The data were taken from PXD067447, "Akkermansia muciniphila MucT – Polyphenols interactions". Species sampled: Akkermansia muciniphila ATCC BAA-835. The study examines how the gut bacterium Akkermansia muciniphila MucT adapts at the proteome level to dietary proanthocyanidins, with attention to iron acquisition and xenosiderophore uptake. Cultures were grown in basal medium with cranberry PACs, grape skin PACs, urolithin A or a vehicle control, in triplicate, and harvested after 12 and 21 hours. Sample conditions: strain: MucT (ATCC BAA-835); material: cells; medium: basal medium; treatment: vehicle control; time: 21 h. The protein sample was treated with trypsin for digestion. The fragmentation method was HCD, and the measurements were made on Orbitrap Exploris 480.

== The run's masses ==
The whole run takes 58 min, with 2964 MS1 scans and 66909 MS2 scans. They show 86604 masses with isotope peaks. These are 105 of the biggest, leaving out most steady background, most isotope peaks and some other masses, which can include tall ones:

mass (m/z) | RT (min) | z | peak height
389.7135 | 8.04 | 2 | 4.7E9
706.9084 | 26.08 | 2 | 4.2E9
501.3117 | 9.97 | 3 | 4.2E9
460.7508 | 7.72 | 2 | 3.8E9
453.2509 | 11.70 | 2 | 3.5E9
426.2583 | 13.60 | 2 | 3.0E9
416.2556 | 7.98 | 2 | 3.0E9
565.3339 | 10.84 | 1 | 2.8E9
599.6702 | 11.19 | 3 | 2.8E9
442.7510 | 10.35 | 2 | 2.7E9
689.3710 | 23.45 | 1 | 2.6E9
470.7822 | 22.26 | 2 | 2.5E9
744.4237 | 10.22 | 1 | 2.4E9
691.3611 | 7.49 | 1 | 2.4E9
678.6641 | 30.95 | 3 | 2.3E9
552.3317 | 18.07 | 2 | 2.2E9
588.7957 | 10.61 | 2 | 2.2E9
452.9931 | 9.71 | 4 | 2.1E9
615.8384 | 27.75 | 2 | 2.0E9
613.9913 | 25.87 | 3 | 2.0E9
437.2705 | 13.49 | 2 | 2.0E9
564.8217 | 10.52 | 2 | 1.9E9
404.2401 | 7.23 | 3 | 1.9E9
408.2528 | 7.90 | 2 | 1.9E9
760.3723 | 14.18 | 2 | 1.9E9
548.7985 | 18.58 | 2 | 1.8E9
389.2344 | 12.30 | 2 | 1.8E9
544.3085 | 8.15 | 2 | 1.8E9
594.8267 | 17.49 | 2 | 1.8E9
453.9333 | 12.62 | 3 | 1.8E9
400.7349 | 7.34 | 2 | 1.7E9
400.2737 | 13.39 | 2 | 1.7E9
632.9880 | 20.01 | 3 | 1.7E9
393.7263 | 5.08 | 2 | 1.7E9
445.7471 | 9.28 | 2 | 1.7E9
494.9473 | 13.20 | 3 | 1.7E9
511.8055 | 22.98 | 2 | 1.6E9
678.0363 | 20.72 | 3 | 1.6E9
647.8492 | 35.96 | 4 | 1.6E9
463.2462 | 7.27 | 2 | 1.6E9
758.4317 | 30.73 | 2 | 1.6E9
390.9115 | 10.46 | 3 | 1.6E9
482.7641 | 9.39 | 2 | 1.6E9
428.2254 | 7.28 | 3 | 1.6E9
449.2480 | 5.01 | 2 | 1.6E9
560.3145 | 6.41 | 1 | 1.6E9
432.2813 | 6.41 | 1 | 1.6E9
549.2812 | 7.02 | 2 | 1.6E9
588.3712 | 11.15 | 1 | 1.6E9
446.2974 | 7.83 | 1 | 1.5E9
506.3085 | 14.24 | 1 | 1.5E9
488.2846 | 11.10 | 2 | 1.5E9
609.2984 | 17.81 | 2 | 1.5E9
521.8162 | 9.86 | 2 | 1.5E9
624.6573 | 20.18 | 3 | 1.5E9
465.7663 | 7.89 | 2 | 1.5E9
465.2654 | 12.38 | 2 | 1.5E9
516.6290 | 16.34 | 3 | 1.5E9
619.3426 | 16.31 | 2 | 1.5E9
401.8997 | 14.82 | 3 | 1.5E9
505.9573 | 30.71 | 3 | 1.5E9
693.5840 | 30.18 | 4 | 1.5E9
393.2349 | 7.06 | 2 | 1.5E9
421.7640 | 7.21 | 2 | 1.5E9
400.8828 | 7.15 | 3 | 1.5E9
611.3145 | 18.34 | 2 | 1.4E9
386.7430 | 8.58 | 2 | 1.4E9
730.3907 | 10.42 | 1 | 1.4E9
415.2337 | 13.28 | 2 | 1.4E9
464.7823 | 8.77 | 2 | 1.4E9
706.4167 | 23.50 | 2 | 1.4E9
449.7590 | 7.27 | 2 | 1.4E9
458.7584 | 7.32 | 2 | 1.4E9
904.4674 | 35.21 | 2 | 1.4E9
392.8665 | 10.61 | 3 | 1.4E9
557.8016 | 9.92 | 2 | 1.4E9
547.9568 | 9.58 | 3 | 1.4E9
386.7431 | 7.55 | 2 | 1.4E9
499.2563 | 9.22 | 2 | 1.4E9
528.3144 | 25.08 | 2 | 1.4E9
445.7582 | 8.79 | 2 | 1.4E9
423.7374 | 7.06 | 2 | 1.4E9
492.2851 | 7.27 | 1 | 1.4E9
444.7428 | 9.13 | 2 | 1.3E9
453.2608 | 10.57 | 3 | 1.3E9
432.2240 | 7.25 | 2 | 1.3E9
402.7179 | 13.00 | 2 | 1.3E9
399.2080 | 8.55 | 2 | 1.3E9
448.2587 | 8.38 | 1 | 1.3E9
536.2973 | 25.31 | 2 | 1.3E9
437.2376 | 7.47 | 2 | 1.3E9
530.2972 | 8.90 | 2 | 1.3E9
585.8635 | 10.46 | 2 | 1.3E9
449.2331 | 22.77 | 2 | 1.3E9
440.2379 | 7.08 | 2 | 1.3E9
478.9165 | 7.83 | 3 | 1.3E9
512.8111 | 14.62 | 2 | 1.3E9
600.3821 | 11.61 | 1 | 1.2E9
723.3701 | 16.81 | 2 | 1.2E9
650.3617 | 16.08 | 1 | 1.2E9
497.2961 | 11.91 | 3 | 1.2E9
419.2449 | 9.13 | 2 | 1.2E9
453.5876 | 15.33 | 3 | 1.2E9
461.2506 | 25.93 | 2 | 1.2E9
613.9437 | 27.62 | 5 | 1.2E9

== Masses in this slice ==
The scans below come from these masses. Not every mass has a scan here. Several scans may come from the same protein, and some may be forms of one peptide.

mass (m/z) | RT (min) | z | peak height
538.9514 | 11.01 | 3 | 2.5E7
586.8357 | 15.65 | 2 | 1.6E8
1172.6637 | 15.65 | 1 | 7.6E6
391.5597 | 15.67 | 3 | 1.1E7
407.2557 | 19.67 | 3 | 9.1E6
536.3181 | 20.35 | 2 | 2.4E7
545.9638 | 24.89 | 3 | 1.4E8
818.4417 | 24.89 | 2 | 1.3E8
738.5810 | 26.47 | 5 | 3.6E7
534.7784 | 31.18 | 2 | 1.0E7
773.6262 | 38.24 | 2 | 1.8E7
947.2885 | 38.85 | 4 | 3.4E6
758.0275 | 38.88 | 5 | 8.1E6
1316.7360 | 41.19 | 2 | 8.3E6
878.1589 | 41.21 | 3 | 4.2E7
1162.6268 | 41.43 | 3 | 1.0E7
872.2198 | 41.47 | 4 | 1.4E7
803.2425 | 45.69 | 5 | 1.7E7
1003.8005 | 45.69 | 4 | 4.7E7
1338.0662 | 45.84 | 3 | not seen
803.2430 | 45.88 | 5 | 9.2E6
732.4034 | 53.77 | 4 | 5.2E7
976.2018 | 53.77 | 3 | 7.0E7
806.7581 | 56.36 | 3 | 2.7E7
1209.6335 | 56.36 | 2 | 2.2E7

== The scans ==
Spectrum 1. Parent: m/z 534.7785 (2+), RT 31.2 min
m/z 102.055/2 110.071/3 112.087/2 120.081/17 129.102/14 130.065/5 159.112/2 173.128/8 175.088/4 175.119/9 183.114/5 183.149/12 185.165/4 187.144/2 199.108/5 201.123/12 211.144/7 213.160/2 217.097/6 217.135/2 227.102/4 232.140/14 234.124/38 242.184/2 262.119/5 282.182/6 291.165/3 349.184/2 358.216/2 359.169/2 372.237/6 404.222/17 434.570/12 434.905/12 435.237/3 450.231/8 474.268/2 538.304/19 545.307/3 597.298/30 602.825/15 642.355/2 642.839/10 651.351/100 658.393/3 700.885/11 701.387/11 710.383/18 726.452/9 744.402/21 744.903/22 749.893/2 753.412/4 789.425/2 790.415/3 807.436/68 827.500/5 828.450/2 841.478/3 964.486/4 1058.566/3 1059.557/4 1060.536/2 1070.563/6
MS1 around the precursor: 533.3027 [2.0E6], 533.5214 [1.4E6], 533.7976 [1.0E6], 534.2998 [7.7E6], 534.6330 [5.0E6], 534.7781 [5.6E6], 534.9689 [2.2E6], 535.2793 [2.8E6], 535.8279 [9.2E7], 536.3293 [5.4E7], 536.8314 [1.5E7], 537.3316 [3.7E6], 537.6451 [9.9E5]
Assignments: immonium R-NH3 at 112.087, immonium F at 120.081, y1 at 175.119, a2 at 234.124, b2 at 262.119, y3 at 349.184, b3 at 359.169, y7²⁺ at 404.222, y4 at 450.231, y5 at 597.298, y6 at 710.383, y7-H2O at 789.425, y7-NH3 at 790.415, y7 at 807.436
Assignment: NFPLFTSSR, almost certain
Protein: Glycosyltransferase family 1 protein (Amuc_2085, B2UPL6)

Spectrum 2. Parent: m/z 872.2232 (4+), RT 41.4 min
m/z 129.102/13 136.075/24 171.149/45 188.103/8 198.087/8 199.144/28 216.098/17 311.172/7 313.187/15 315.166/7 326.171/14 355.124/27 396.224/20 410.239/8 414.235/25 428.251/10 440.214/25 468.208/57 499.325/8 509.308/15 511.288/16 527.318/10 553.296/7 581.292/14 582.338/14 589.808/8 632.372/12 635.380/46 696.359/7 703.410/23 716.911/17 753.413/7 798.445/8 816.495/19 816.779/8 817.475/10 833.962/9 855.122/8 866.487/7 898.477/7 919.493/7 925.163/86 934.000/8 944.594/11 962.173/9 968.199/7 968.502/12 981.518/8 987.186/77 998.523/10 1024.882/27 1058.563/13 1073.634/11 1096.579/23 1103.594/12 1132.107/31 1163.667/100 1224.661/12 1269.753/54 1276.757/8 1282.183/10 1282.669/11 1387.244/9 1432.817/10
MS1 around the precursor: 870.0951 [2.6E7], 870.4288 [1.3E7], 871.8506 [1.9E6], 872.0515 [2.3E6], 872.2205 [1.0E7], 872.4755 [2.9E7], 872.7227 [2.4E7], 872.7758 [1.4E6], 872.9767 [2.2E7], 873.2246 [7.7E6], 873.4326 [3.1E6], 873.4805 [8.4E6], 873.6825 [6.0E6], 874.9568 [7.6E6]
Assignments: immonium Y at 136.075, a2 at 171.149, int(NT-CO) at 188.103, int(NT-H2O) at 198.087, b2 at 199.144, int(NT) at 216.098, b3 at 313.187, int(VNT) at 315.166, int(PID) at 326.171, b4-H2O at 396.224, b4 at 414.235, int(VNTL) at 428.251, a5 at 499.325, b5-H2O at 509.308, int(PIDGK) at 511.288, b5 at 527.318, y6 at 632.372, y12²⁺ at 635.380, b7-NH3 at 696.359, y7 at 703.410, y13²⁺ at 716.911, y14²⁺ at 798.445, y8 at 816.495, y23³⁺ at 816.779, y15²⁺ at 833.962, y24³⁺ at 855.122, y16²⁺ at 898.477, y26³⁺ at 925.163, y17²⁺ at 934.000, y9 at 944.594, y28³⁺ at 987.186, y18²⁺ at 998.523, y29³⁺ at 1024.882, y30³⁺ at 1058.563, y10 at 1073.634, y31³⁺ at 1096.579, y20²⁺ at 1103.594, y21²⁺ at 1132.107, y23²⁺ at 1224.661, y12 at 1269.753, y24²⁺ at 1282.183, y26²⁺ at 1387.244, y13 at 1432.817
Assignment: VVNTLGEPIDGKGPIEAEAYYPVEKIASGIISR, almost certain
Protein: ATP synthase subunit alpha (atpA, B2UNX6)

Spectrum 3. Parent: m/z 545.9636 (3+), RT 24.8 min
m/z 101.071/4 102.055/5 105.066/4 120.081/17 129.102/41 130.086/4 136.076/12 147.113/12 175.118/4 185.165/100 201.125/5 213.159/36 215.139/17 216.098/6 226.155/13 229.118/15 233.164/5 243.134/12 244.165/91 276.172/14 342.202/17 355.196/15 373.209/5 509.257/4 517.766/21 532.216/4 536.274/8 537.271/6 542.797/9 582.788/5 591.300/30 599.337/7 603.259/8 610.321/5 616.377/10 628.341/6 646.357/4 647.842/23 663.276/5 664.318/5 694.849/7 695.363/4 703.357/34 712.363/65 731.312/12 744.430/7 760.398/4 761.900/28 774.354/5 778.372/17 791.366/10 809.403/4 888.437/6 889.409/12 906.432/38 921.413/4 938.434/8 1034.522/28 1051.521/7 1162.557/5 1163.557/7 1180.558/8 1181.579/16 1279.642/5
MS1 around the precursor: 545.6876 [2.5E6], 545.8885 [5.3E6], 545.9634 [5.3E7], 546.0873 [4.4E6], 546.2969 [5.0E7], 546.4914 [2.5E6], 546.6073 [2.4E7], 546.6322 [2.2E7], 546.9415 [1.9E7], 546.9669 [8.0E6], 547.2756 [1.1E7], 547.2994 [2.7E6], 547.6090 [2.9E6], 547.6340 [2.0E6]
Assignments: immonium Q at 101.071, immonium E at 102.055, immonium F at 120.081, y1-H2O at 129.102, y1-NH3 at 130.086, immonium Y at 136.076, y1 at 147.113, a2 at 185.165, int(VE-CO) at 201.125, b2 at 213.159, int(EL-CO) at 215.139, y2-H2O at 226.155, int(VE) at 229.118, int(EL) at 243.134, y2 at 244.165, int(FK) at 276.172, b3 at 342.202, y3-H2O at 355.196, y3 at 373.209, y8-NH3²⁺ at 509.257, y8²⁺ at 517.766, y4 at 536.274, y9-NH3²⁺ at 582.788, y9²⁺ at 591.300, y10²⁺ at 647.842, y11-H2O²⁺ at 703.357, y11²⁺ at 712.363, y12²⁺ at 761.900, y6 at 778.372, y7-NH3 at 889.409, y7 at 906.432, y8 at 1034.522
Assignment: IVELFKQNQYEPK, almost certain
Protein: ATP synthase subunit alpha (atpA, B2UNX6)
Likely also present: REDMAQYQSLIQR [z=3] - y1 at 175.118, b4 at 532.216, b5 at 603.259, y5 at 616.377, b6 at 731.312

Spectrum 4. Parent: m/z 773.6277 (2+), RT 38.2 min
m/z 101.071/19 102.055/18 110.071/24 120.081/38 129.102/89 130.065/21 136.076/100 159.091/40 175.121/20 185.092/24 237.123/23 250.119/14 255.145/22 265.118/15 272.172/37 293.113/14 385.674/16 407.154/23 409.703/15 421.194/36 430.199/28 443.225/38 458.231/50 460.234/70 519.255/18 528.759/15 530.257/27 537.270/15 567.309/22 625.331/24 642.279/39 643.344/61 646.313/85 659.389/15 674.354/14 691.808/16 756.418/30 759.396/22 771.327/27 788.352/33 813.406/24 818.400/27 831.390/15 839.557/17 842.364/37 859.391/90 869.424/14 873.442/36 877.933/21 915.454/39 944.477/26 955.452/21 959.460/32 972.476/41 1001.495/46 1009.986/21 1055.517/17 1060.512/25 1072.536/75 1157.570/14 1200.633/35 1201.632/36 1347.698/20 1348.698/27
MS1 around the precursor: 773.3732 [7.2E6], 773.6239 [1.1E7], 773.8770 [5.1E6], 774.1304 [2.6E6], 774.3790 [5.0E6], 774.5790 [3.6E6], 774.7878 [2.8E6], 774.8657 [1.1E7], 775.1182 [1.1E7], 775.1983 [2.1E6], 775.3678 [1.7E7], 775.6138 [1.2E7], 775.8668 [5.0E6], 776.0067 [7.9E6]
Assignments: nothing assigned
Assignment: unknown
Several fragments fit a peptide of similar m/z: QTGRSEEAITTYENYFKAQNLWGMPR [z=4] - y2 at 272.172, y4 at 460.234, y5 at 646.313, y6 at 759.396, b7 at 788.352, b8 at 859.391, y7 at 873.442, b9 at 972.476, y8 at 1001.495, y9 at 1072.536, y10 at 1200.633, y11 at 1347.698

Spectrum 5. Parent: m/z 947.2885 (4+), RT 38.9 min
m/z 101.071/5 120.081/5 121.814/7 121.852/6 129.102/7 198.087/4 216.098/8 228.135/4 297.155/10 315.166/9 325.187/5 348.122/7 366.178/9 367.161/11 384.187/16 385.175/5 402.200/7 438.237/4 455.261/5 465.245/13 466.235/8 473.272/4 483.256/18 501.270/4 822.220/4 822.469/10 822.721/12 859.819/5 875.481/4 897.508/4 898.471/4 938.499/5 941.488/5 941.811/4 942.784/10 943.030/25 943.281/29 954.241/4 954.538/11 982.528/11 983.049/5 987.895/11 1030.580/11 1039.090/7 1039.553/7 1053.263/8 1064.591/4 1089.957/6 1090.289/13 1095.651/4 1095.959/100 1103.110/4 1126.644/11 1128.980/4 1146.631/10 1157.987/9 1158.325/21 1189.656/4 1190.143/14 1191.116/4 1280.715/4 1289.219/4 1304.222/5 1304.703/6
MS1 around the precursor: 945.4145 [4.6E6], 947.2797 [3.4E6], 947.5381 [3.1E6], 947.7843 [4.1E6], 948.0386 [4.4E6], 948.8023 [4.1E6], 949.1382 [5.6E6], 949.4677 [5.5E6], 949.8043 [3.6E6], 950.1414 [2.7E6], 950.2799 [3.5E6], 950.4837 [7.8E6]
Assignments: a1 at 101.071, y1-H2O at 129.102, b2-H2O at 198.087, b2 at 216.098, int(VQ) at 228.135, b3-H2O at 297.155, b3 at 315.166, int(PVQ) at 325.187, b4-H2O at 384.187, b4-NH3 at 385.175, b4 at 402.200, a5 at 473.272, b5-H2O at 483.256, b5 at 501.270, y24³⁺ at 859.819, y25³⁺ at 897.508, p-H2O⁴⁺ at 942.784, p-NH3⁴⁺ at 943.030, p-NH3⁴⁺ M+1 at 943.281, y28³⁺ at 987.895, y29³⁺ at 1030.580, y31³⁺ at 1095.959, y21²⁺ at 1126.644, y32³⁺ at 1128.980, y33³⁺ at 1157.987, y33³⁺ M+1 at 1158.325, y24-NH3²⁺ at 1280.715, y24²⁺ at 1289.219
Assignment: QSVSVPVQTGILPIDAMIPIGRGQRELIIGDRATGK, highly likely
Protein: ATP synthase subunit alpha (atpA, B2UNX6)

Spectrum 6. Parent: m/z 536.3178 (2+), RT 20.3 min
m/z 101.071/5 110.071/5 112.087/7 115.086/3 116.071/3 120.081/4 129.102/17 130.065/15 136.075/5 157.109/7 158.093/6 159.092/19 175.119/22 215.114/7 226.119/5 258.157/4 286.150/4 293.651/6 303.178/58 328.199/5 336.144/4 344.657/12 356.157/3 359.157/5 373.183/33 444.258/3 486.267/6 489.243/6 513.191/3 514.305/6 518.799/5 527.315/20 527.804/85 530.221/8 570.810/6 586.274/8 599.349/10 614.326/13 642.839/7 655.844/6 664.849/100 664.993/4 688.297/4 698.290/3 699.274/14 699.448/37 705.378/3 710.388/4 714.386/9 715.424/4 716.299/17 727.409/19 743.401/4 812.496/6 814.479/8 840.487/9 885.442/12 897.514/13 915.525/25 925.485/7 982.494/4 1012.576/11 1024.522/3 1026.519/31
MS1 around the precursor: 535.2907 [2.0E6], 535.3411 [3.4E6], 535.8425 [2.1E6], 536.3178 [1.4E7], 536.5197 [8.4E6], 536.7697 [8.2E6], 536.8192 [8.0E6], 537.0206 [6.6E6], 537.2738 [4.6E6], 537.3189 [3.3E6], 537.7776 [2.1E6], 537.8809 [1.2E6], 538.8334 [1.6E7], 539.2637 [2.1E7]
Assignments: immonium Q at 101.071, immonium R-NH3 at 112.087, y1-H2O at 157.109, y1-NH3 at 158.093, y1 at 175.119, y2-NH3 at 215.114, b2 at 258.157, y3-NH3 at 328.199, b3-NH3 at 356.157, b3 at 373.183, b4 at 486.267, p-H2O²⁺ at 527.315, p-NH3²⁺ at 527.804, b5 at 599.349, y6 at 699.448, b6-NH3 at 710.388, b6 at 727.409, a7 at 812.496, y7 at 814.479, b7 at 840.487, b8 at 897.514, y8 at 915.525
Assignment: RTDILQIGR, almost certain
Protein: Glycosyltransferase family 1 protein (Amuc_2085, B2UPL6)
Likely also present: DKDGNWVTSVRPTTPADQR [z=4] - y2 at 303.178, b3 at 359.157, y4 at 489.243, b5 at 530.221, b6 at 716.299, y8 at 885.442

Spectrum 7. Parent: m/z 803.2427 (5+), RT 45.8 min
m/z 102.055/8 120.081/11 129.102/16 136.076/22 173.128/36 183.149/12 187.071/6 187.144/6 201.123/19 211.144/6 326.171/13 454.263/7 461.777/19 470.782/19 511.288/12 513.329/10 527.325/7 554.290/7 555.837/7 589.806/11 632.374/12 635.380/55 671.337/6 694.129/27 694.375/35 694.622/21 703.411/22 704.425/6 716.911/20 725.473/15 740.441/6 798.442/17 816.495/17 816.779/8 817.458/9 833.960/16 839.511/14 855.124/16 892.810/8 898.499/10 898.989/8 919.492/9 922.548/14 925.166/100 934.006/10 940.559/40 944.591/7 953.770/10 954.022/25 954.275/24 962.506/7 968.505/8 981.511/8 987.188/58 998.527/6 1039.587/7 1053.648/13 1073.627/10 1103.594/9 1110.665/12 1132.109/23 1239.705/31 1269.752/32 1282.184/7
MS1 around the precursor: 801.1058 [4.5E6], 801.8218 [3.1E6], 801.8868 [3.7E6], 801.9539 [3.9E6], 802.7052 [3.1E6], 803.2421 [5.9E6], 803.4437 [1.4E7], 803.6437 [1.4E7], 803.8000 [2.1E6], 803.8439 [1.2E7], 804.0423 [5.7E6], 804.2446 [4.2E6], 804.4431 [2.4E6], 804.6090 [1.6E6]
Compared with scan 2, this peptide measures about 526.31 Da heavier. Shared peaks include that scan's y18²⁺, y20²⁺, y21²⁺, y23³⁺, y24²⁺, y24³⁺, y26³⁺ and y28³⁺. Shifted by that mass: scan 2's b2 to 725.473 (b7 here), b3 to 839.511 (b8 here), b4 to 940.559 (b9 here), b5 to 1053.648 (b10 here).
Assignments: immonium E at 102.055, immonium Y at 136.076, a2 at 173.128, int(PI-CO) at 183.149, int(GE) at 187.071, b2 at 201.123, int(PI) at 211.144, int(PID) at 326.171, int(PVEK) at 454.263, b9-H2O²⁺ at 461.777, b9²⁺ at 470.782, int(PIDGK) at 511.288, b5 at 527.325, b11²⁺ at 555.837, y6 at 632.374, y12²⁺ at 635.380, y7 at 703.411, y13²⁺ at 716.911, b7 at 725.473, y14²⁺ at 798.442, y8 at 816.495, y23³⁺ at 816.779, y15²⁺ at 833.960, b8 at 839.511, y24³⁺ at 855.124, y25³⁺ at 892.810, b9-H2O at 922.548, y26³⁺ at 925.166, y17²⁺ at 934.006, b9 at 940.559, y9 at 944.591, y28³⁺ at 987.188, y18²⁺ at 998.527, b10 at 1053.648, y10 at 1073.627, y20²⁺ at 1103.594, b11 at 1110.665, y21²⁺ at 1132.109, b12 at 1239.705, y12 at 1269.752, y24²⁺ at 1282.184
Assignment: SLLGRVVNTLGEPIDGKGPIEAEAYYPVEKIASGIISR, almost certain
Protein: ATP synthase subunit alpha (atpA, B2UNX6)

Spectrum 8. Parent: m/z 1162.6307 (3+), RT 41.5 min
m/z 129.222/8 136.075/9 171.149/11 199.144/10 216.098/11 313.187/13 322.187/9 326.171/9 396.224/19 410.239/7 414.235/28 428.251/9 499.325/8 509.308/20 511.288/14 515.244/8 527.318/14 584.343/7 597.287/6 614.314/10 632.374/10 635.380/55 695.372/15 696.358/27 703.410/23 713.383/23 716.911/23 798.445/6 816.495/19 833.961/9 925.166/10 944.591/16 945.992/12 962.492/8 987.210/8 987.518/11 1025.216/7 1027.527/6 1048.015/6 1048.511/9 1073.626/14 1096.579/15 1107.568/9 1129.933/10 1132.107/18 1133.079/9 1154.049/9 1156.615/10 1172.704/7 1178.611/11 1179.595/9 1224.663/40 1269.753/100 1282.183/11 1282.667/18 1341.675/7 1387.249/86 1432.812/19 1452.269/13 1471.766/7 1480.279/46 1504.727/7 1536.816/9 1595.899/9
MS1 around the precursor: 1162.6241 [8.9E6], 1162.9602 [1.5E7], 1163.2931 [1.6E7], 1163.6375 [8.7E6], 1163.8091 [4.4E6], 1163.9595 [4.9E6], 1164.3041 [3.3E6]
Same neutral mass as scan 2, in a different charge state and at about the same time. Recurring here: that scan's y13²⁺, y14²⁺, y15²⁺, y21²⁺, y23²⁺, y24²⁺, y26²⁺ and y31³⁺.
Assignments: immonium Y at 136.075, a2 at 171.149, b2 at 199.144, int(NT) at 216.098, b3 at 313.187, int(PID) at 326.171, b4-H2O at 396.224, b4 at 414.235, int(VNTL) at 428.251, a5 at 499.325, b5-H2O at 509.308, int(PIDGK) at 511.288, b5 at 527.318, b6 at 584.343, y6 at 632.374, y12²⁺ at 635.380, b7-H2O at 695.372, b7-NH3 at 696.358, y7 at 703.410, b7 at 713.383, y13²⁺ at 716.911, y14²⁺ at 798.445, y8 at 816.495, y15²⁺ at 833.961, y9 at 944.591, b19²⁺ at 945.992, b20²⁺ at 1027.527, y10 at 1073.626, y31³⁺ at 1096.579, y21²⁺ at 1132.107, p-H2O³⁺ at 1156.615, y11 at 1172.704, y23²⁺ at 1224.663, y12 at 1269.753, y24²⁺ at 1282.183, y26²⁺ at 1387.249, y13 at 1432.812, y28-NH3²⁺ at 1471.766, y28²⁺ at 1480.279, y29²⁺ at 1536.816
Assignment: VVNTLGEPIDGKGPIEAEAYYPVEKIASGIISR, highly likely
Protein: ATP synthase subunit alpha (atpA, B2UNX6)

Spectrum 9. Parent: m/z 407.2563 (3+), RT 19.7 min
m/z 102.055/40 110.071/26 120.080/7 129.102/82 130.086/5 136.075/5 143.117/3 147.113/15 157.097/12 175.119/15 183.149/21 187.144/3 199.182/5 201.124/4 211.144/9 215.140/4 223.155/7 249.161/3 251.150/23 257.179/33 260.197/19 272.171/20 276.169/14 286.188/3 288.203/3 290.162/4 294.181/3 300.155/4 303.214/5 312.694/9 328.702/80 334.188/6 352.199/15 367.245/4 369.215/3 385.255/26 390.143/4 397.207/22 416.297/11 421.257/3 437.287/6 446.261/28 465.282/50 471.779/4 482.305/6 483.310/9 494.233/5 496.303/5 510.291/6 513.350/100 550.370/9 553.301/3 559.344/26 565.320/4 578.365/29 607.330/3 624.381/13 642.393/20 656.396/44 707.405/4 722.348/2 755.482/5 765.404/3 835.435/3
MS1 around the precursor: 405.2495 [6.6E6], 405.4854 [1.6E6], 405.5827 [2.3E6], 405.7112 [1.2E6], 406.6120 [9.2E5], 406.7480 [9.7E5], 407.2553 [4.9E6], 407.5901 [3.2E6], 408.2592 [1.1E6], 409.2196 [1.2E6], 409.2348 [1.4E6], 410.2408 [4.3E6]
Assignments: immonium E at 102.055, immonium H at 110.071, y1-H2O at 129.102, y1-NH3 at 130.086, y1 at 147.113, a2 at 223.155, b2 at 251.150, y4²⁺ at 257.179, y2-NH3 at 286.188, y2 at 303.214, y5-H2O²⁺ at 312.694, b3-H2O at 334.188, b3 at 352.199, int(PIR) at 367.245, y3 at 416.297, a4 at 437.287, b4 at 465.282, y4 at 513.350, a5 at 550.370, b5 at 578.365, y5-H2O at 624.381, y5 at 642.393, b6 at 707.405, y6 at 755.482
Assignment: HLTLLEPIRK, almost certain
Protein: Glycosyltransferase family 1 protein (Amuc_2085, B2UPL6)

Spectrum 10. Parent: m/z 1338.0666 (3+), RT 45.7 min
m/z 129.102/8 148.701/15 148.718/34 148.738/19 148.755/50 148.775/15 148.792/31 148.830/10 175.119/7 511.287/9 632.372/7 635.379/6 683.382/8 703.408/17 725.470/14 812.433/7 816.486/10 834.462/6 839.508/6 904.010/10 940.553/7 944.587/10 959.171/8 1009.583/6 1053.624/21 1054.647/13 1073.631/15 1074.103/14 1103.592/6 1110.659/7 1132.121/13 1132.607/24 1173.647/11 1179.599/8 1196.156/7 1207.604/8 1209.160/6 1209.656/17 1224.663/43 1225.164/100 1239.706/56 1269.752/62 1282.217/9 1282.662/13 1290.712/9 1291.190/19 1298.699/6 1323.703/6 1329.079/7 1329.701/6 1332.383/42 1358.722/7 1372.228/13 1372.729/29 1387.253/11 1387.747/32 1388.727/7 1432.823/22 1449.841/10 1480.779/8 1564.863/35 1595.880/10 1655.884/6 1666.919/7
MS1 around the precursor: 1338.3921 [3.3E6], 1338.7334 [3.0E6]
The same neutral mass as scan 7, at another charge and at about the same time. Recurring here: scan 7's y7, y8, y9, y10, y12, y12²⁺, y20²⁺ and y21²⁺.
Assignments: y1 at 175.119, int(PIDGK) at 511.287, y6 at 632.372, y12²⁺ at 635.379, y7 at 703.408, b7 at 725.470, y8 at 816.486, b8 at 839.508, b18²⁺ at 904.010, b9 at 940.553, y9 at 944.587, b10 at 1053.624, y10 at 1073.631, y20²⁺ at 1103.592, b11 at 1110.659, y21²⁺ at 1132.121, b23²⁺ at 1173.647, y22²⁺ at 1196.156, b24²⁺ at 1209.160, b24²⁺ M+1 at 1209.656, y23²⁺ at 1224.663, y23²⁺ M+1 at 1225.164, b12 at 1239.706, y12 at 1269.752, b25²⁺ at 1290.712, y25-H2O²⁺ at 1329.701, p-NH3³⁺ at 1332.383, b26²⁺ at 1372.228, b26²⁺ M+1 at 1372.729, y26²⁺ at 1387.253, y26²⁺ M+1 at 1387.747, y13 at 1432.823, b14 at 1449.841, b15 at 1564.863, y14 at 1595.880, y15 at 1666.919
Assignment: SLLGRVVNTLGEPIDGKGPIEAEAYYPVEKIASGIISR, almost certain
Protein: ATP synthase subunit alpha (atpA, B2UNX6)

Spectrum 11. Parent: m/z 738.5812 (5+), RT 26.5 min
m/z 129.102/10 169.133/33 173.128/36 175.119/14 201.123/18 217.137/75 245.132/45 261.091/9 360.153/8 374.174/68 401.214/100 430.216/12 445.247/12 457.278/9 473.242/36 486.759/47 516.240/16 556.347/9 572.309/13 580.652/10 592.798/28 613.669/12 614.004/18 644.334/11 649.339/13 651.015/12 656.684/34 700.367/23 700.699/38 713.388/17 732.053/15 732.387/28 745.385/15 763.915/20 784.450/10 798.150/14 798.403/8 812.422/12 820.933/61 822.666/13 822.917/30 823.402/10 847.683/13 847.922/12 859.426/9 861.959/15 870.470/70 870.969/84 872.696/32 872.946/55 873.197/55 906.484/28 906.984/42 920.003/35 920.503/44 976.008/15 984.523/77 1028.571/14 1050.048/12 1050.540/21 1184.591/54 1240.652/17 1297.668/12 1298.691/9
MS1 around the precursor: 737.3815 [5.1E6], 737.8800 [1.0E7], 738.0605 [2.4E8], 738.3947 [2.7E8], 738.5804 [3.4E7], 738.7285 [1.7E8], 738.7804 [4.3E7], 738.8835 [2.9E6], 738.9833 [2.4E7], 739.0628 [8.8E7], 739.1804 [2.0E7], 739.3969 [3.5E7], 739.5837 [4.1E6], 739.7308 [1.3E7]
Assignments: nothing assigned
Assignment: unknown

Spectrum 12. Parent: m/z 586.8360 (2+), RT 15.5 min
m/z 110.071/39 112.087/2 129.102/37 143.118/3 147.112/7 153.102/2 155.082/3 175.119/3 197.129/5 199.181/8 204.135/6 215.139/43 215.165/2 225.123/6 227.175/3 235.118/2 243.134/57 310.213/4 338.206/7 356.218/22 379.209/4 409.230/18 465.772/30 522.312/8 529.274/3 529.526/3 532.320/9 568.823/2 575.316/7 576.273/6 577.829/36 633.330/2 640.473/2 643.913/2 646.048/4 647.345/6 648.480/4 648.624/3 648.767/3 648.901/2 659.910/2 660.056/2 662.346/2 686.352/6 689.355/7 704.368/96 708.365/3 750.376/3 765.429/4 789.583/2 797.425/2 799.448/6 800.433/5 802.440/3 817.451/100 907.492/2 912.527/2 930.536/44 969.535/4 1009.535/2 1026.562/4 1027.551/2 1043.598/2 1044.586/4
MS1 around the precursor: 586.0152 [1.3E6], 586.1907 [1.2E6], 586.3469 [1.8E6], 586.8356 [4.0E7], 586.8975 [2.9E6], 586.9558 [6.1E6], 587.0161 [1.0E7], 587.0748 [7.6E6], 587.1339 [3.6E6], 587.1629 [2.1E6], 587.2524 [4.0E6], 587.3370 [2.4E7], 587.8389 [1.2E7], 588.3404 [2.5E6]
Assignments: immonium R-NH3 at 112.087, y1-H2O at 129.102, y1 at 147.112, int(LI-CO) at 199.181, y2 at 204.135, a2 at 215.139, b2-H2O at 225.123, int(LI) at 227.175, b2 at 243.134, b3-H2O at 338.206, b3 at 356.218, y8²⁺ at 409.230, y9²⁺ at 465.772, y10²⁺ at 522.312, y5 at 532.320, p-H2O²⁺ at 577.829, y6 at 647.345, y7-H2O at 686.352, y7 at 704.368, y8-H2O at 799.448, y8-NH3 at 800.433, y8 at 817.451, y9-H2O at 912.527, y9 at 930.536, b9 at 969.535, b10-NH3 at 1009.535, b10 at 1026.562
Assignment: ELIIGDRATGK, almost certain
Protein: ATP synthase subunit alpha (atpA, B2UNX6)

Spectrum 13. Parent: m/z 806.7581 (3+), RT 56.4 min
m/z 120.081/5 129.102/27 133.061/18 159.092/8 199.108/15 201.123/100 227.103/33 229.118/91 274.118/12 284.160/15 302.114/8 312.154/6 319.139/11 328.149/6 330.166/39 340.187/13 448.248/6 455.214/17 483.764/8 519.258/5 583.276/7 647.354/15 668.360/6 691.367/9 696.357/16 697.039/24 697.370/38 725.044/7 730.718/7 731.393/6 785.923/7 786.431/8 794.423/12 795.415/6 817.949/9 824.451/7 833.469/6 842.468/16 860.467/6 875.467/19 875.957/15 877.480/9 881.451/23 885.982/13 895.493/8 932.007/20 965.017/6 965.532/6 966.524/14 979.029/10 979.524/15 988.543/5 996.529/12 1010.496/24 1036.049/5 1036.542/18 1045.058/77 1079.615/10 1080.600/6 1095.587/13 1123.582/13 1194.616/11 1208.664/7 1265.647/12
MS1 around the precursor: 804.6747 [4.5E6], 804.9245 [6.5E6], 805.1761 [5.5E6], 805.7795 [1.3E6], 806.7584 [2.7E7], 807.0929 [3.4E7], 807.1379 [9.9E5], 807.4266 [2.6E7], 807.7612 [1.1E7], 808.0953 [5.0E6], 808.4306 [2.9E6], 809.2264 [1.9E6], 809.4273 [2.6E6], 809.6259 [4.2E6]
Assignments: immonium F at 120.081, y1 at 133.061, immonium W at 159.092, int(TP) at 199.108, a2 at 201.123, int(PE) at 227.103, b2 at 229.118, int(SW) at 274.118, y2-NH3 at 302.114, b3-H2O at 312.154, y2 at 319.139, int(TPE) at 328.149, b3 at 330.166, int(PEI) at 340.187, int(PEID) at 455.214, y4 at 519.258, int(PEIDAG) at 583.276, y5 at 647.354, y19³⁺ at 697.039, y12²⁺ at 697.370, y20³⁺ at 730.718, y6 at 794.423, y15²⁺ at 817.949, y16²⁺ at 875.467, y7 at 881.451, y17²⁺ at 932.007, y18²⁺ at 996.529, y8 at 1010.496, y19-H2O²⁺ at 1036.049, y19-NH3²⁺ at 1036.542, y19²⁺ at 1045.058, y20²⁺ at 1095.587, y9 at 1123.582, y10 at 1194.616, y11 at 1265.647
Assignment: DLTPEIDAGLKAAIESFKLSWN, almost certain
Protein: ATP synthase subunit alpha (atpA, B2UNX6)

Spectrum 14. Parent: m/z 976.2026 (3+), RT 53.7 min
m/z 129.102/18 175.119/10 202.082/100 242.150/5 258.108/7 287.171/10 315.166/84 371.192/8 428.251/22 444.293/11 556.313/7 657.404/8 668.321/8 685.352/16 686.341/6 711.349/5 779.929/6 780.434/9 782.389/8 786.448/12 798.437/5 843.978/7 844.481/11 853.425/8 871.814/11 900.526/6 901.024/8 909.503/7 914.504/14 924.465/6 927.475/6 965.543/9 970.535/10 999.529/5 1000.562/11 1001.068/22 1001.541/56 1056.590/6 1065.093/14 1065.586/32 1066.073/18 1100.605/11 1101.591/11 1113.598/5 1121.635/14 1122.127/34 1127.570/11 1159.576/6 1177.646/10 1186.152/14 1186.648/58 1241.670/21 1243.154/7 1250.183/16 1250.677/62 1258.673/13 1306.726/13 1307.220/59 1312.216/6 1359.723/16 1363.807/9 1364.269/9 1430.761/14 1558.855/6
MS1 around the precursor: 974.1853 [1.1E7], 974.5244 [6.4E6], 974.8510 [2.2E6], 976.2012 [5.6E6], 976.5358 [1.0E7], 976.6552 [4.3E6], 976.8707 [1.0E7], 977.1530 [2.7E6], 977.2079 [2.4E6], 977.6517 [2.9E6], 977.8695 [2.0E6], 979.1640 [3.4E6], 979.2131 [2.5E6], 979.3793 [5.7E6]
Assignments: y1 at 175.119, b2 at 202.082, int(LQ) at 242.150, int(QE) at 258.108, a3 at 287.171, b3 at 315.166, int(LQE) at 371.192, b4 at 428.251, y4 at 444.293, b5 at 556.313, y6 at 657.404, b6-NH3 at 668.321, b6 at 685.352, y15²⁺ at 779.929, b7-H2O at 780.434, y7 at 786.448, b7 at 798.437, y16²⁺ at 843.978, y16²⁺ M+1 at 844.481, y17²⁺ at 900.526, y17²⁺ M+1 at 901.024, y8 at 914.504, b8 at 927.475, p-NH3³⁺ at 970.535, y19²⁺ at 1000.562, y19²⁺ M+1 at 1001.068, y9 at 1001.541, y20²⁺ at 1065.093, y20²⁺ M+1 at 1065.586, y10 at 1100.605, y21²⁺ at 1121.635, y21²⁺ M+1 at 1122.127, b10 at 1127.570, y22-NH3²⁺ at 1177.646, y22²⁺ at 1186.152, y23²⁺ at 1250.183, y12 at 1258.673, y24²⁺ at 1306.726, y13 at 1359.723, y14 at 1430.761, y15 at 1558.855
Assignment: SNILQELEAEIKKATASVSQENVGVIR, almost certain
Protein: ATP synthase subunit alpha (atpA, B2UNX6)

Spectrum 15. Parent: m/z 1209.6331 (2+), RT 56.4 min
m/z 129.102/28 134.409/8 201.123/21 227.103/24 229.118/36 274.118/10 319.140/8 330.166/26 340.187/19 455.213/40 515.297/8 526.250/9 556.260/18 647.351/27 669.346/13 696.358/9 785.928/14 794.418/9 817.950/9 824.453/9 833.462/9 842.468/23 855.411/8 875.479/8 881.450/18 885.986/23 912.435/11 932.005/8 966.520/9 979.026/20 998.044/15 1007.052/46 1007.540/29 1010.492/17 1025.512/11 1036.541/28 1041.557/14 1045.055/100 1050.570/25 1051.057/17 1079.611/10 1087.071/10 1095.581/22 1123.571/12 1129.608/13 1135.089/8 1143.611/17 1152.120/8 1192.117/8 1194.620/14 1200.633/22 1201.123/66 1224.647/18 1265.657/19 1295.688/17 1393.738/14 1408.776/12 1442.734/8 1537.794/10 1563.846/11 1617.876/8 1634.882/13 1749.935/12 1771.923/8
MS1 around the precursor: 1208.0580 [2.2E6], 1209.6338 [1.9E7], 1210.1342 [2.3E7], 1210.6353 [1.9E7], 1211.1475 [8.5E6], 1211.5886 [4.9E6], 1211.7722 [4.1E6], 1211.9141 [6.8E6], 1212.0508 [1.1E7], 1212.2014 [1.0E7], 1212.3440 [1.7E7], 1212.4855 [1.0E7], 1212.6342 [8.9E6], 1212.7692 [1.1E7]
The same neutral mass as scan 13, at another charge and at about the same time. Shared peaks include scan 13's y9, y10, y11, y15²⁺, y16²⁺, y17²⁺, y19²⁺ and y20²⁺.
Assignments: a2 at 201.123, int(PE) at 227.103, b2 at 229.118, int(SW) at 274.118, y2 at 319.140, b3 at 330.166, int(PEI) at 340.187, int(PEID) at 455.213, int(KLSW) at 515.297, int(PEIDA) at 526.250, b5 at 556.260, y5 at 647.351, b6 at 669.346, y6 at 794.418, y15²⁺ at 817.950, b8 at 855.411, y16²⁺ at 875.479, y7 at 881.450, b9 at 912.435, y17²⁺ at 932.005, b19-H2O²⁺ at 998.044, b19²⁺ at 1007.052, y8 at 1010.492, b10 at 1025.512, y19-NH3²⁺ at 1036.541, b20-H2O²⁺ at 1041.557, y19²⁺ at 1045.055, b20²⁺ at 1050.570, y20-NH3²⁺ at 1087.071, y20²⁺ at 1095.581, y9 at 1123.571, b21-NH3²⁺ at 1135.089, b21²⁺ at 1143.611, y21²⁺ at 1152.120, y10 at 1194.620, p-H2O²⁺ at 1200.633, p-NH3²⁺ at 1201.123, b12 at 1224.647, y11 at 1265.657, b13 at 1295.688, y12 at 1393.738, b14 at 1408.776, b15 at 1537.794, y14 at 1563.846, y15-NH3 at 1617.876, y15 at 1634.882, y16 at 1749.935, b17 at 1771.923
Assignment: DLTPEIDAGLKAAIESFKLSWN, almost certain
Protein: ATP synthase subunit alpha (atpA, B2UNX6)

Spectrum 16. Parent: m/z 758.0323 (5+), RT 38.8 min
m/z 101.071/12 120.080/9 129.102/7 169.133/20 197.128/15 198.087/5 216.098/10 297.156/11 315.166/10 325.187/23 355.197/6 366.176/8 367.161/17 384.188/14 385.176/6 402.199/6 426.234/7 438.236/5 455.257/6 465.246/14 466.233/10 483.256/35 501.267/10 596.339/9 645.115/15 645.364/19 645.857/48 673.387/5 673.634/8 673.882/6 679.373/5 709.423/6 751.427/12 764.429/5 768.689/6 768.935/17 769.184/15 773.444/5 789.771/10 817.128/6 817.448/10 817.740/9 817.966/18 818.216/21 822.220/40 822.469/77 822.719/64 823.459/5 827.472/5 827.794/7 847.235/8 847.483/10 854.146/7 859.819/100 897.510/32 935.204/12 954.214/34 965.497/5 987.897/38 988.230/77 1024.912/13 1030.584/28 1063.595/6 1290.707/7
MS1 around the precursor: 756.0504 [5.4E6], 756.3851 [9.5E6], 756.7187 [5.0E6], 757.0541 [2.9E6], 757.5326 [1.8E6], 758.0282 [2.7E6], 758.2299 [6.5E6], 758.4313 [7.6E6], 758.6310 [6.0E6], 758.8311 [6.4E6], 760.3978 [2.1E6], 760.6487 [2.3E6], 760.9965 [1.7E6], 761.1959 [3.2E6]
Same neutral mass as scan 5, at another charge and at about the same time. The peaks in common include scan 5's b2, b3, b4, b5, y24³⁺, y25³⁺, y28³⁺ and y29³⁺.
Assignments: a1 at 101.071, y1-H2O at 129.102, b2-H2O at 198.087, b2 at 216.098, b3-H2O at 297.156, b3 at 315.166, int(PVQ) at 325.187, b4-H2O at 384.188, b4-NH3 at 385.176, b4 at 402.199, int(PVQT) at 426.234, b5-H2O at 483.256, b5 at 501.267, int(PVQTGI) at 596.339, b7-H2O at 679.373, y21³⁺ at 751.427, y22³⁺ at 789.771, y8 at 817.448, y23³⁺ at 827.472, y24³⁺ at 859.819, y25³⁺ at 897.510, y26³⁺ at 935.204, y27³⁺ at 954.214, b10-H2O at 965.497, y28³⁺ at 987.897, y28³⁺ M+1 at 988.230, y29³⁺ at 1030.584, y30³⁺ at 1063.595
Assignment: QSVSVPVQTGILPIDAMIPIGRGQRELIIGDRATGK, highly likely
Protein: ATP synthase subunit alpha (atpA, B2UNX6)

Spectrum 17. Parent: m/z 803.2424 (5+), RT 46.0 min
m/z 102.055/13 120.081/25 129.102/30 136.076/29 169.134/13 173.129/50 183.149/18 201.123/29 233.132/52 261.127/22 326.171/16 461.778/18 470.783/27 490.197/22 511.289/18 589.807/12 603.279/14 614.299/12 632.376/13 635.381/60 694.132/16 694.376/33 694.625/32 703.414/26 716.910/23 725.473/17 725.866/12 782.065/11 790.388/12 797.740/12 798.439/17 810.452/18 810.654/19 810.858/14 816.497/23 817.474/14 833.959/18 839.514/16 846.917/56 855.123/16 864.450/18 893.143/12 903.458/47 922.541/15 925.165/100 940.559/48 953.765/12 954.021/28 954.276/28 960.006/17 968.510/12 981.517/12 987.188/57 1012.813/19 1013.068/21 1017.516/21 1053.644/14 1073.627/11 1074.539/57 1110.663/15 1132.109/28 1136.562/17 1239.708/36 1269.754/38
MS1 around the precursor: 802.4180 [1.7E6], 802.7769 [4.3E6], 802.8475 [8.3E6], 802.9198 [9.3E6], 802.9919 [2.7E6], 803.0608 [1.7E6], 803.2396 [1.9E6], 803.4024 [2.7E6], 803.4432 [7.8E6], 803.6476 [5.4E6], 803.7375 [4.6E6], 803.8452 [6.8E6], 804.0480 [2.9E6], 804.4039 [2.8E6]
The same precursor as scan 7 and at about the same time. Shared peaks include that scan's y12²⁺, y13²⁺, y14²⁺, y15²⁺, y21²⁺, y24³⁺, y26³⁺ and y28³⁺.
Assignments: immonium E at 102.055, immonium Y at 136.076, a2 at 173.129, b2 at 201.123, int(PID) at 326.171, b9-H2O²⁺ at 461.778, b9²⁺ at 470.783, int(PIDGK) at 511.289, y6 at 632.376, y12²⁺ at 635.381, y7 at 703.414, y13²⁺ at 716.910, b7 at 725.473, y14²⁺ at 798.439, y8 at 816.497, y15²⁺ at 833.959, b8 at 839.514, y24³⁺ at 855.123, b9-H2O at 922.541, y26³⁺ at 925.165, b9 at 940.559, y28³⁺ at 987.188, b10 at 1053.644, y10 at 1073.627, b11 at 1110.663, y21²⁺ at 1132.109, b12 at 1239.708, y12 at 1269.754
Assignment: SLLGRVVNTLGEPIDGKGPIEAEAYYPVEKIASGIISR, highly likely
Protein: ATP synthase subunit alpha (atpA, B2UNX6)

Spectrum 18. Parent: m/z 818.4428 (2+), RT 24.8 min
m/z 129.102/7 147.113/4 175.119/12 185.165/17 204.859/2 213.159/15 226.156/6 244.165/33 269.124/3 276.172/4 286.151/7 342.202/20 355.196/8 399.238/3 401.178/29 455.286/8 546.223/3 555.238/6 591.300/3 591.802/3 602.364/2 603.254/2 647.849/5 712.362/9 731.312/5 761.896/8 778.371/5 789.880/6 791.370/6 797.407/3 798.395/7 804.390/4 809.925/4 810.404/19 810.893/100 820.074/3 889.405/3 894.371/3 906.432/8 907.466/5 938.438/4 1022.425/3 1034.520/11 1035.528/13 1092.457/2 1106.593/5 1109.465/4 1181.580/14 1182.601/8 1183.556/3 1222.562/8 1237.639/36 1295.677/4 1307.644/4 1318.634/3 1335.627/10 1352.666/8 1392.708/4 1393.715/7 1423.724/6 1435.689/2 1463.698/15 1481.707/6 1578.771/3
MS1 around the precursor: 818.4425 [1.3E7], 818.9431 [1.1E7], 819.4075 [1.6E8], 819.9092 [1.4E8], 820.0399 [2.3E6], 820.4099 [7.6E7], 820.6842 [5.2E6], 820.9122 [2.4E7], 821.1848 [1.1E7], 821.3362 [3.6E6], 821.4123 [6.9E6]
The same neutral mass as scan 3, in a different charge state and at about the same time. Shared peaks include that scan's y2, y6, y7, y8, y9²⁺, y10²⁺, y11²⁺ and y12²⁺.
Assignments: y1-H2O at 129.102, y1 at 147.113, a2 at 185.165, b2 at 213.159, y2-H2O at 226.156, y2 at 244.165, b3 at 342.202, y3-H2O at 355.196, b4 at 455.286, y9²⁺ at 591.300, y9²⁺ M+1 at 591.802, y10²⁺ at 647.849, y11²⁺ at 712.362, y12²⁺ at 761.896, y6 at 778.371, p-NH3²⁺ at 809.925, y7-NH3 at 889.405, y7 at 906.432, y8 at 1034.520, y8 M+1 at 1035.528, y9 at 1181.580, b11 at 1392.708, b11 M+1 at 1393.715, y11 at 1423.724
Assignment: IVELFKQNQYEPK, almost certain
Protein: ATP synthase subunit alpha (atpA, B2UNX6)
Likely also present: REDMAQYQSLIQR [z=2] - y1 at 175.119, b2 at 286.151, b3 at 401.178, b5 at 603.254, b6 at 731.312, b7 at 894.371, y9 at 1106.593, b9 at 1109.465, y10 at 1237.639, b11 at 1335.627, y11 at 1352.666, b12 at 1463.698, y12 at 1481.707

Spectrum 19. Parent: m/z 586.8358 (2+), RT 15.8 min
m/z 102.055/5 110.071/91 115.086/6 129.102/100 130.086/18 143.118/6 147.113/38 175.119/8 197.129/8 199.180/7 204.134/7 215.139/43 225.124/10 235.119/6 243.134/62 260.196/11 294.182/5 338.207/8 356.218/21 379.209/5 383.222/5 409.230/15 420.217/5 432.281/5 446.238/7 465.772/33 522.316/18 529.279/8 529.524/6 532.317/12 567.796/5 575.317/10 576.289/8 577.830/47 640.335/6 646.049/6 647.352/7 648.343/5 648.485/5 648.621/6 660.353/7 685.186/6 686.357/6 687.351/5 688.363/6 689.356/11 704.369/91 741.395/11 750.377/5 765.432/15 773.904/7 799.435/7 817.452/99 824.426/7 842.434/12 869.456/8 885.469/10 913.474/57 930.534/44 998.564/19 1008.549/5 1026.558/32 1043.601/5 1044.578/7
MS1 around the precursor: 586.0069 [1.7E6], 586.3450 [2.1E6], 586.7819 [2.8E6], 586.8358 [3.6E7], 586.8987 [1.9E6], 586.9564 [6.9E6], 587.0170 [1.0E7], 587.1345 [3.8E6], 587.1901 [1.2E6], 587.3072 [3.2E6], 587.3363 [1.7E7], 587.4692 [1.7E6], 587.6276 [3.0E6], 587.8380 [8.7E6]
The same precursor as scan 12 and at about the same time. Shared peaks include that scan's y5, y6, y7, y8, y8²⁺, y9, y9²⁺ and y10²⁺.
Assignments: a1 at 102.055, y1-H2O at 129.102, y1-NH3 at 130.086, y1 at 147.113, y2 at 204.134, a2 at 215.139, b2-H2O at 225.124, b2 at 243.134, b3-H2O at 338.207, b3 at 356.218, y8²⁺ at 409.230, y9²⁺ at 465.772, y10²⁺ at 522.316, y5 at 532.317, p-H2O²⁺ at 577.830, y6 at 647.352, y7-H2O at 686.357, y7 at 704.369, y8-H2O at 799.435, y8 at 817.452, y9 at 930.534, a10 at 998.564, b10-H2O at 1008.549, b10 at 1026.558
Assignment: ELIIGDRATGK, almost certain
Protein: ATP synthase subunit alpha (atpA, B2UNX6)

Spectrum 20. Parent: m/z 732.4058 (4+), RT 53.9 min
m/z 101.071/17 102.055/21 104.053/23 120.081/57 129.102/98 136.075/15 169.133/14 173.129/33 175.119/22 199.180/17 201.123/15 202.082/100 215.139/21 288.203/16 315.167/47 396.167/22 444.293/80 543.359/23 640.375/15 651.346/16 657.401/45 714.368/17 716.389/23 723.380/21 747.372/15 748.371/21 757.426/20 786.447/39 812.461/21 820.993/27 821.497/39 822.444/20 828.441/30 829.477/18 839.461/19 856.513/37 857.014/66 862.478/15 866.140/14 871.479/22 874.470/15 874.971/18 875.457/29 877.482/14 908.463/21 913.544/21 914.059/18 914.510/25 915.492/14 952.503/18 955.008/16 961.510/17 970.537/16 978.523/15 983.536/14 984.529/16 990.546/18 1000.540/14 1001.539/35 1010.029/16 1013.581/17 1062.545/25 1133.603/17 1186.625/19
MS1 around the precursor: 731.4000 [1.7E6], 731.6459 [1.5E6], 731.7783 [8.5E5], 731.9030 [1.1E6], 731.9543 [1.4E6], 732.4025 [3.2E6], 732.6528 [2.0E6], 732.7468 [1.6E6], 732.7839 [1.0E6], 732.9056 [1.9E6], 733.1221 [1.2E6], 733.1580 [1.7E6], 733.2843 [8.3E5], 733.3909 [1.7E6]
The same neutral mass as scan 14, in a different charge state and at about the same time. The peaks in common include that scan's b2, b3, y1, y4, y6, y7, y8 and y9.
Assignments: immonium Q at 101.071, immonium E at 102.055, y1 at 175.119, b2 at 202.082, y2 at 288.203, b3 at 315.167, y4 at 444.293, y5 at 543.359, y6-NH3 at 640.375, y6 at 657.401, y7 at 786.447, b23³⁺ at 828.441, y24³⁺ at 871.479, y8 at 914.510, b18-NH3²⁺ at 955.008, y9 at 1001.539
Assignment: SNILQELEAEIKKATASVSQENVGVIR, highly likely
Protein: ATP synthase subunit alpha (atpA, B2UNX6)

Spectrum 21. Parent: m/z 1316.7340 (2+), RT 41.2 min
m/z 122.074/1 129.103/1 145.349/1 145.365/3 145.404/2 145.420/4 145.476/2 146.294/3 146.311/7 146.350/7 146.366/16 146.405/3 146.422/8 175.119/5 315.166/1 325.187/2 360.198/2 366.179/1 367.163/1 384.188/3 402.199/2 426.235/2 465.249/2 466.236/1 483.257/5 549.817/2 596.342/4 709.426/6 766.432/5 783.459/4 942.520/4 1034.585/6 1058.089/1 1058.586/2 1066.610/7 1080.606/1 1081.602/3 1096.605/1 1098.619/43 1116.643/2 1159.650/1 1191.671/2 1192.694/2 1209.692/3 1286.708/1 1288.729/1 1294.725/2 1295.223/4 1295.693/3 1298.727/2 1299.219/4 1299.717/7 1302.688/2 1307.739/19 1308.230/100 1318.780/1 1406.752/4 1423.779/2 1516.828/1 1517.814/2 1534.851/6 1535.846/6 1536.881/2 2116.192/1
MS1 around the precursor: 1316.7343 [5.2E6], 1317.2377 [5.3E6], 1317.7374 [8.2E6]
Assignments: y1 at 175.119, b3 at 315.166, int(PVQ) at 325.187, y3 at 360.198, b4-H2O at 384.188, b4 at 402.199, int(PVQT) at 426.235, b5-H2O at 483.257, int(PVQTGI) at 596.342, y7-NH3 at 766.432, y7 at 783.459, y20-NH3²⁺ at 1058.089, y20-NH3²⁺ M+1 at 1058.586, y20²⁺ at 1066.610, y10-NH3 at 1081.602, b11 at 1096.605, y10 at 1098.619, y22²⁺ at 1159.650, b12-H2O at 1191.671, b12 at 1209.692, b13-H2O at 1288.729, p-H2O²⁺ at 1307.739, p-NH3²⁺ at 1308.230, y13-NH3 at 1406.752, y13 at 1423.779, b15-H2O at 1516.828, b15-NH3 at 1517.814, b15 at 1534.851, b15 M+1 at 1535.846, y14 at 1536.881
Assignment: QSVSVPVQTGILPIDAMIPIGRGQR, highly likely
Protein: ATP synthase subunit alpha (atpA, B2UNX6)

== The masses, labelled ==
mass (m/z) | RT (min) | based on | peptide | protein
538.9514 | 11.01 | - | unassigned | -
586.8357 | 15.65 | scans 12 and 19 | ELIIGDRATGK | atpA
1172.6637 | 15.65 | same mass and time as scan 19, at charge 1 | ELIIGDRATGK | atpA
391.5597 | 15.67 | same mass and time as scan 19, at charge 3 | ELIIGDRATGK | atpA
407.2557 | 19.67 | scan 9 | HLTLLEPIRK | Glycosyltransferase family 1 protein (B2UPL6)
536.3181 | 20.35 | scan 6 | RTDILQIGR | Glycosyltransferase family 1 protein (B2UPL6)
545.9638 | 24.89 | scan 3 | IVELFKQNQYEPK | atpA
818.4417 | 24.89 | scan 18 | IVELFKQNQYEPK | atpA
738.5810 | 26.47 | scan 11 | unassigned | -
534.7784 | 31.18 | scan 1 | NFPLFTSSR | Glycosyltransferase family 1 protein (B2UPL6)
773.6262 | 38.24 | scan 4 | unassigned | -
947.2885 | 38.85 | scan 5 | QSVSVPVQTGILPIDAMIPIGRGQRELIIGDRATGK | atpA
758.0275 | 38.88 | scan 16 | QSVSVPVQTGILPIDAMIPIGRGQRELIIGDRATGK | atpA
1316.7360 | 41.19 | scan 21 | QSVSVPVQTGILPIDAMIPIGRGQR | atpA
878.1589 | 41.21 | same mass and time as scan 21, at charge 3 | QSVSVPVQTGILPIDAMIPIGRGQR | atpA
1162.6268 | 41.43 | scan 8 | VVNTLGEPIDGKGPIEAEAYYPVEKIASGIISR | atpA
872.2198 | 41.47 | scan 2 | VVNTLGEPIDGKGPIEAEAYYPVEKIASGIISR | atpA
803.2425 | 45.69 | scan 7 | SLLGRVVNTLGEPIDGKGPIEAEAYYPVEKIASGIISR | atpA
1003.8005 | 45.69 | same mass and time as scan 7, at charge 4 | SLLGRVVNTLGEPIDGKGPIEAEAYYPVEKIASGIISR | atpA
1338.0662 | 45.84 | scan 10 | SLLGRVVNTLGEPIDGKGPIEAEAYYPVEKIASGIISR | atpA
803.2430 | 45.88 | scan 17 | SLLGRVVNTLGEPIDGKGPIEAEAYYPVEKIASGIISR | atpA
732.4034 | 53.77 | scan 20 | SNILQELEAEIKKATASVSQENVGVIR | atpA
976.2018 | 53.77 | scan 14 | SNILQELEAEIKKATASVSQENVGVIR | atpA
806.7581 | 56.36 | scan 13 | DLTPEIDAGLKAAIESFKLSWN | atpA
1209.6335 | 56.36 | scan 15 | DLTPEIDAGLKAAIESFKLSWN | atpA

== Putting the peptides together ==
- Scans 1, 6 and 9: 3 peptides of Glycosyltransferase family 1 protein (Amuc_2085, B2UPL6). These scans cover residues 3-12, 56-64 and 157-165 of its 321 residues.
- Scans 2, 3, 5, 7, 8, 10, 12, 13, 14, 15, 16, 17, 18, 19, 20 and 21: 8 peptides of ATP synthase subunit alpha (atpA, B2UNX6). These scans cover residues 2-28, 98-171, 425-437 and 489-510 of its 510 residues.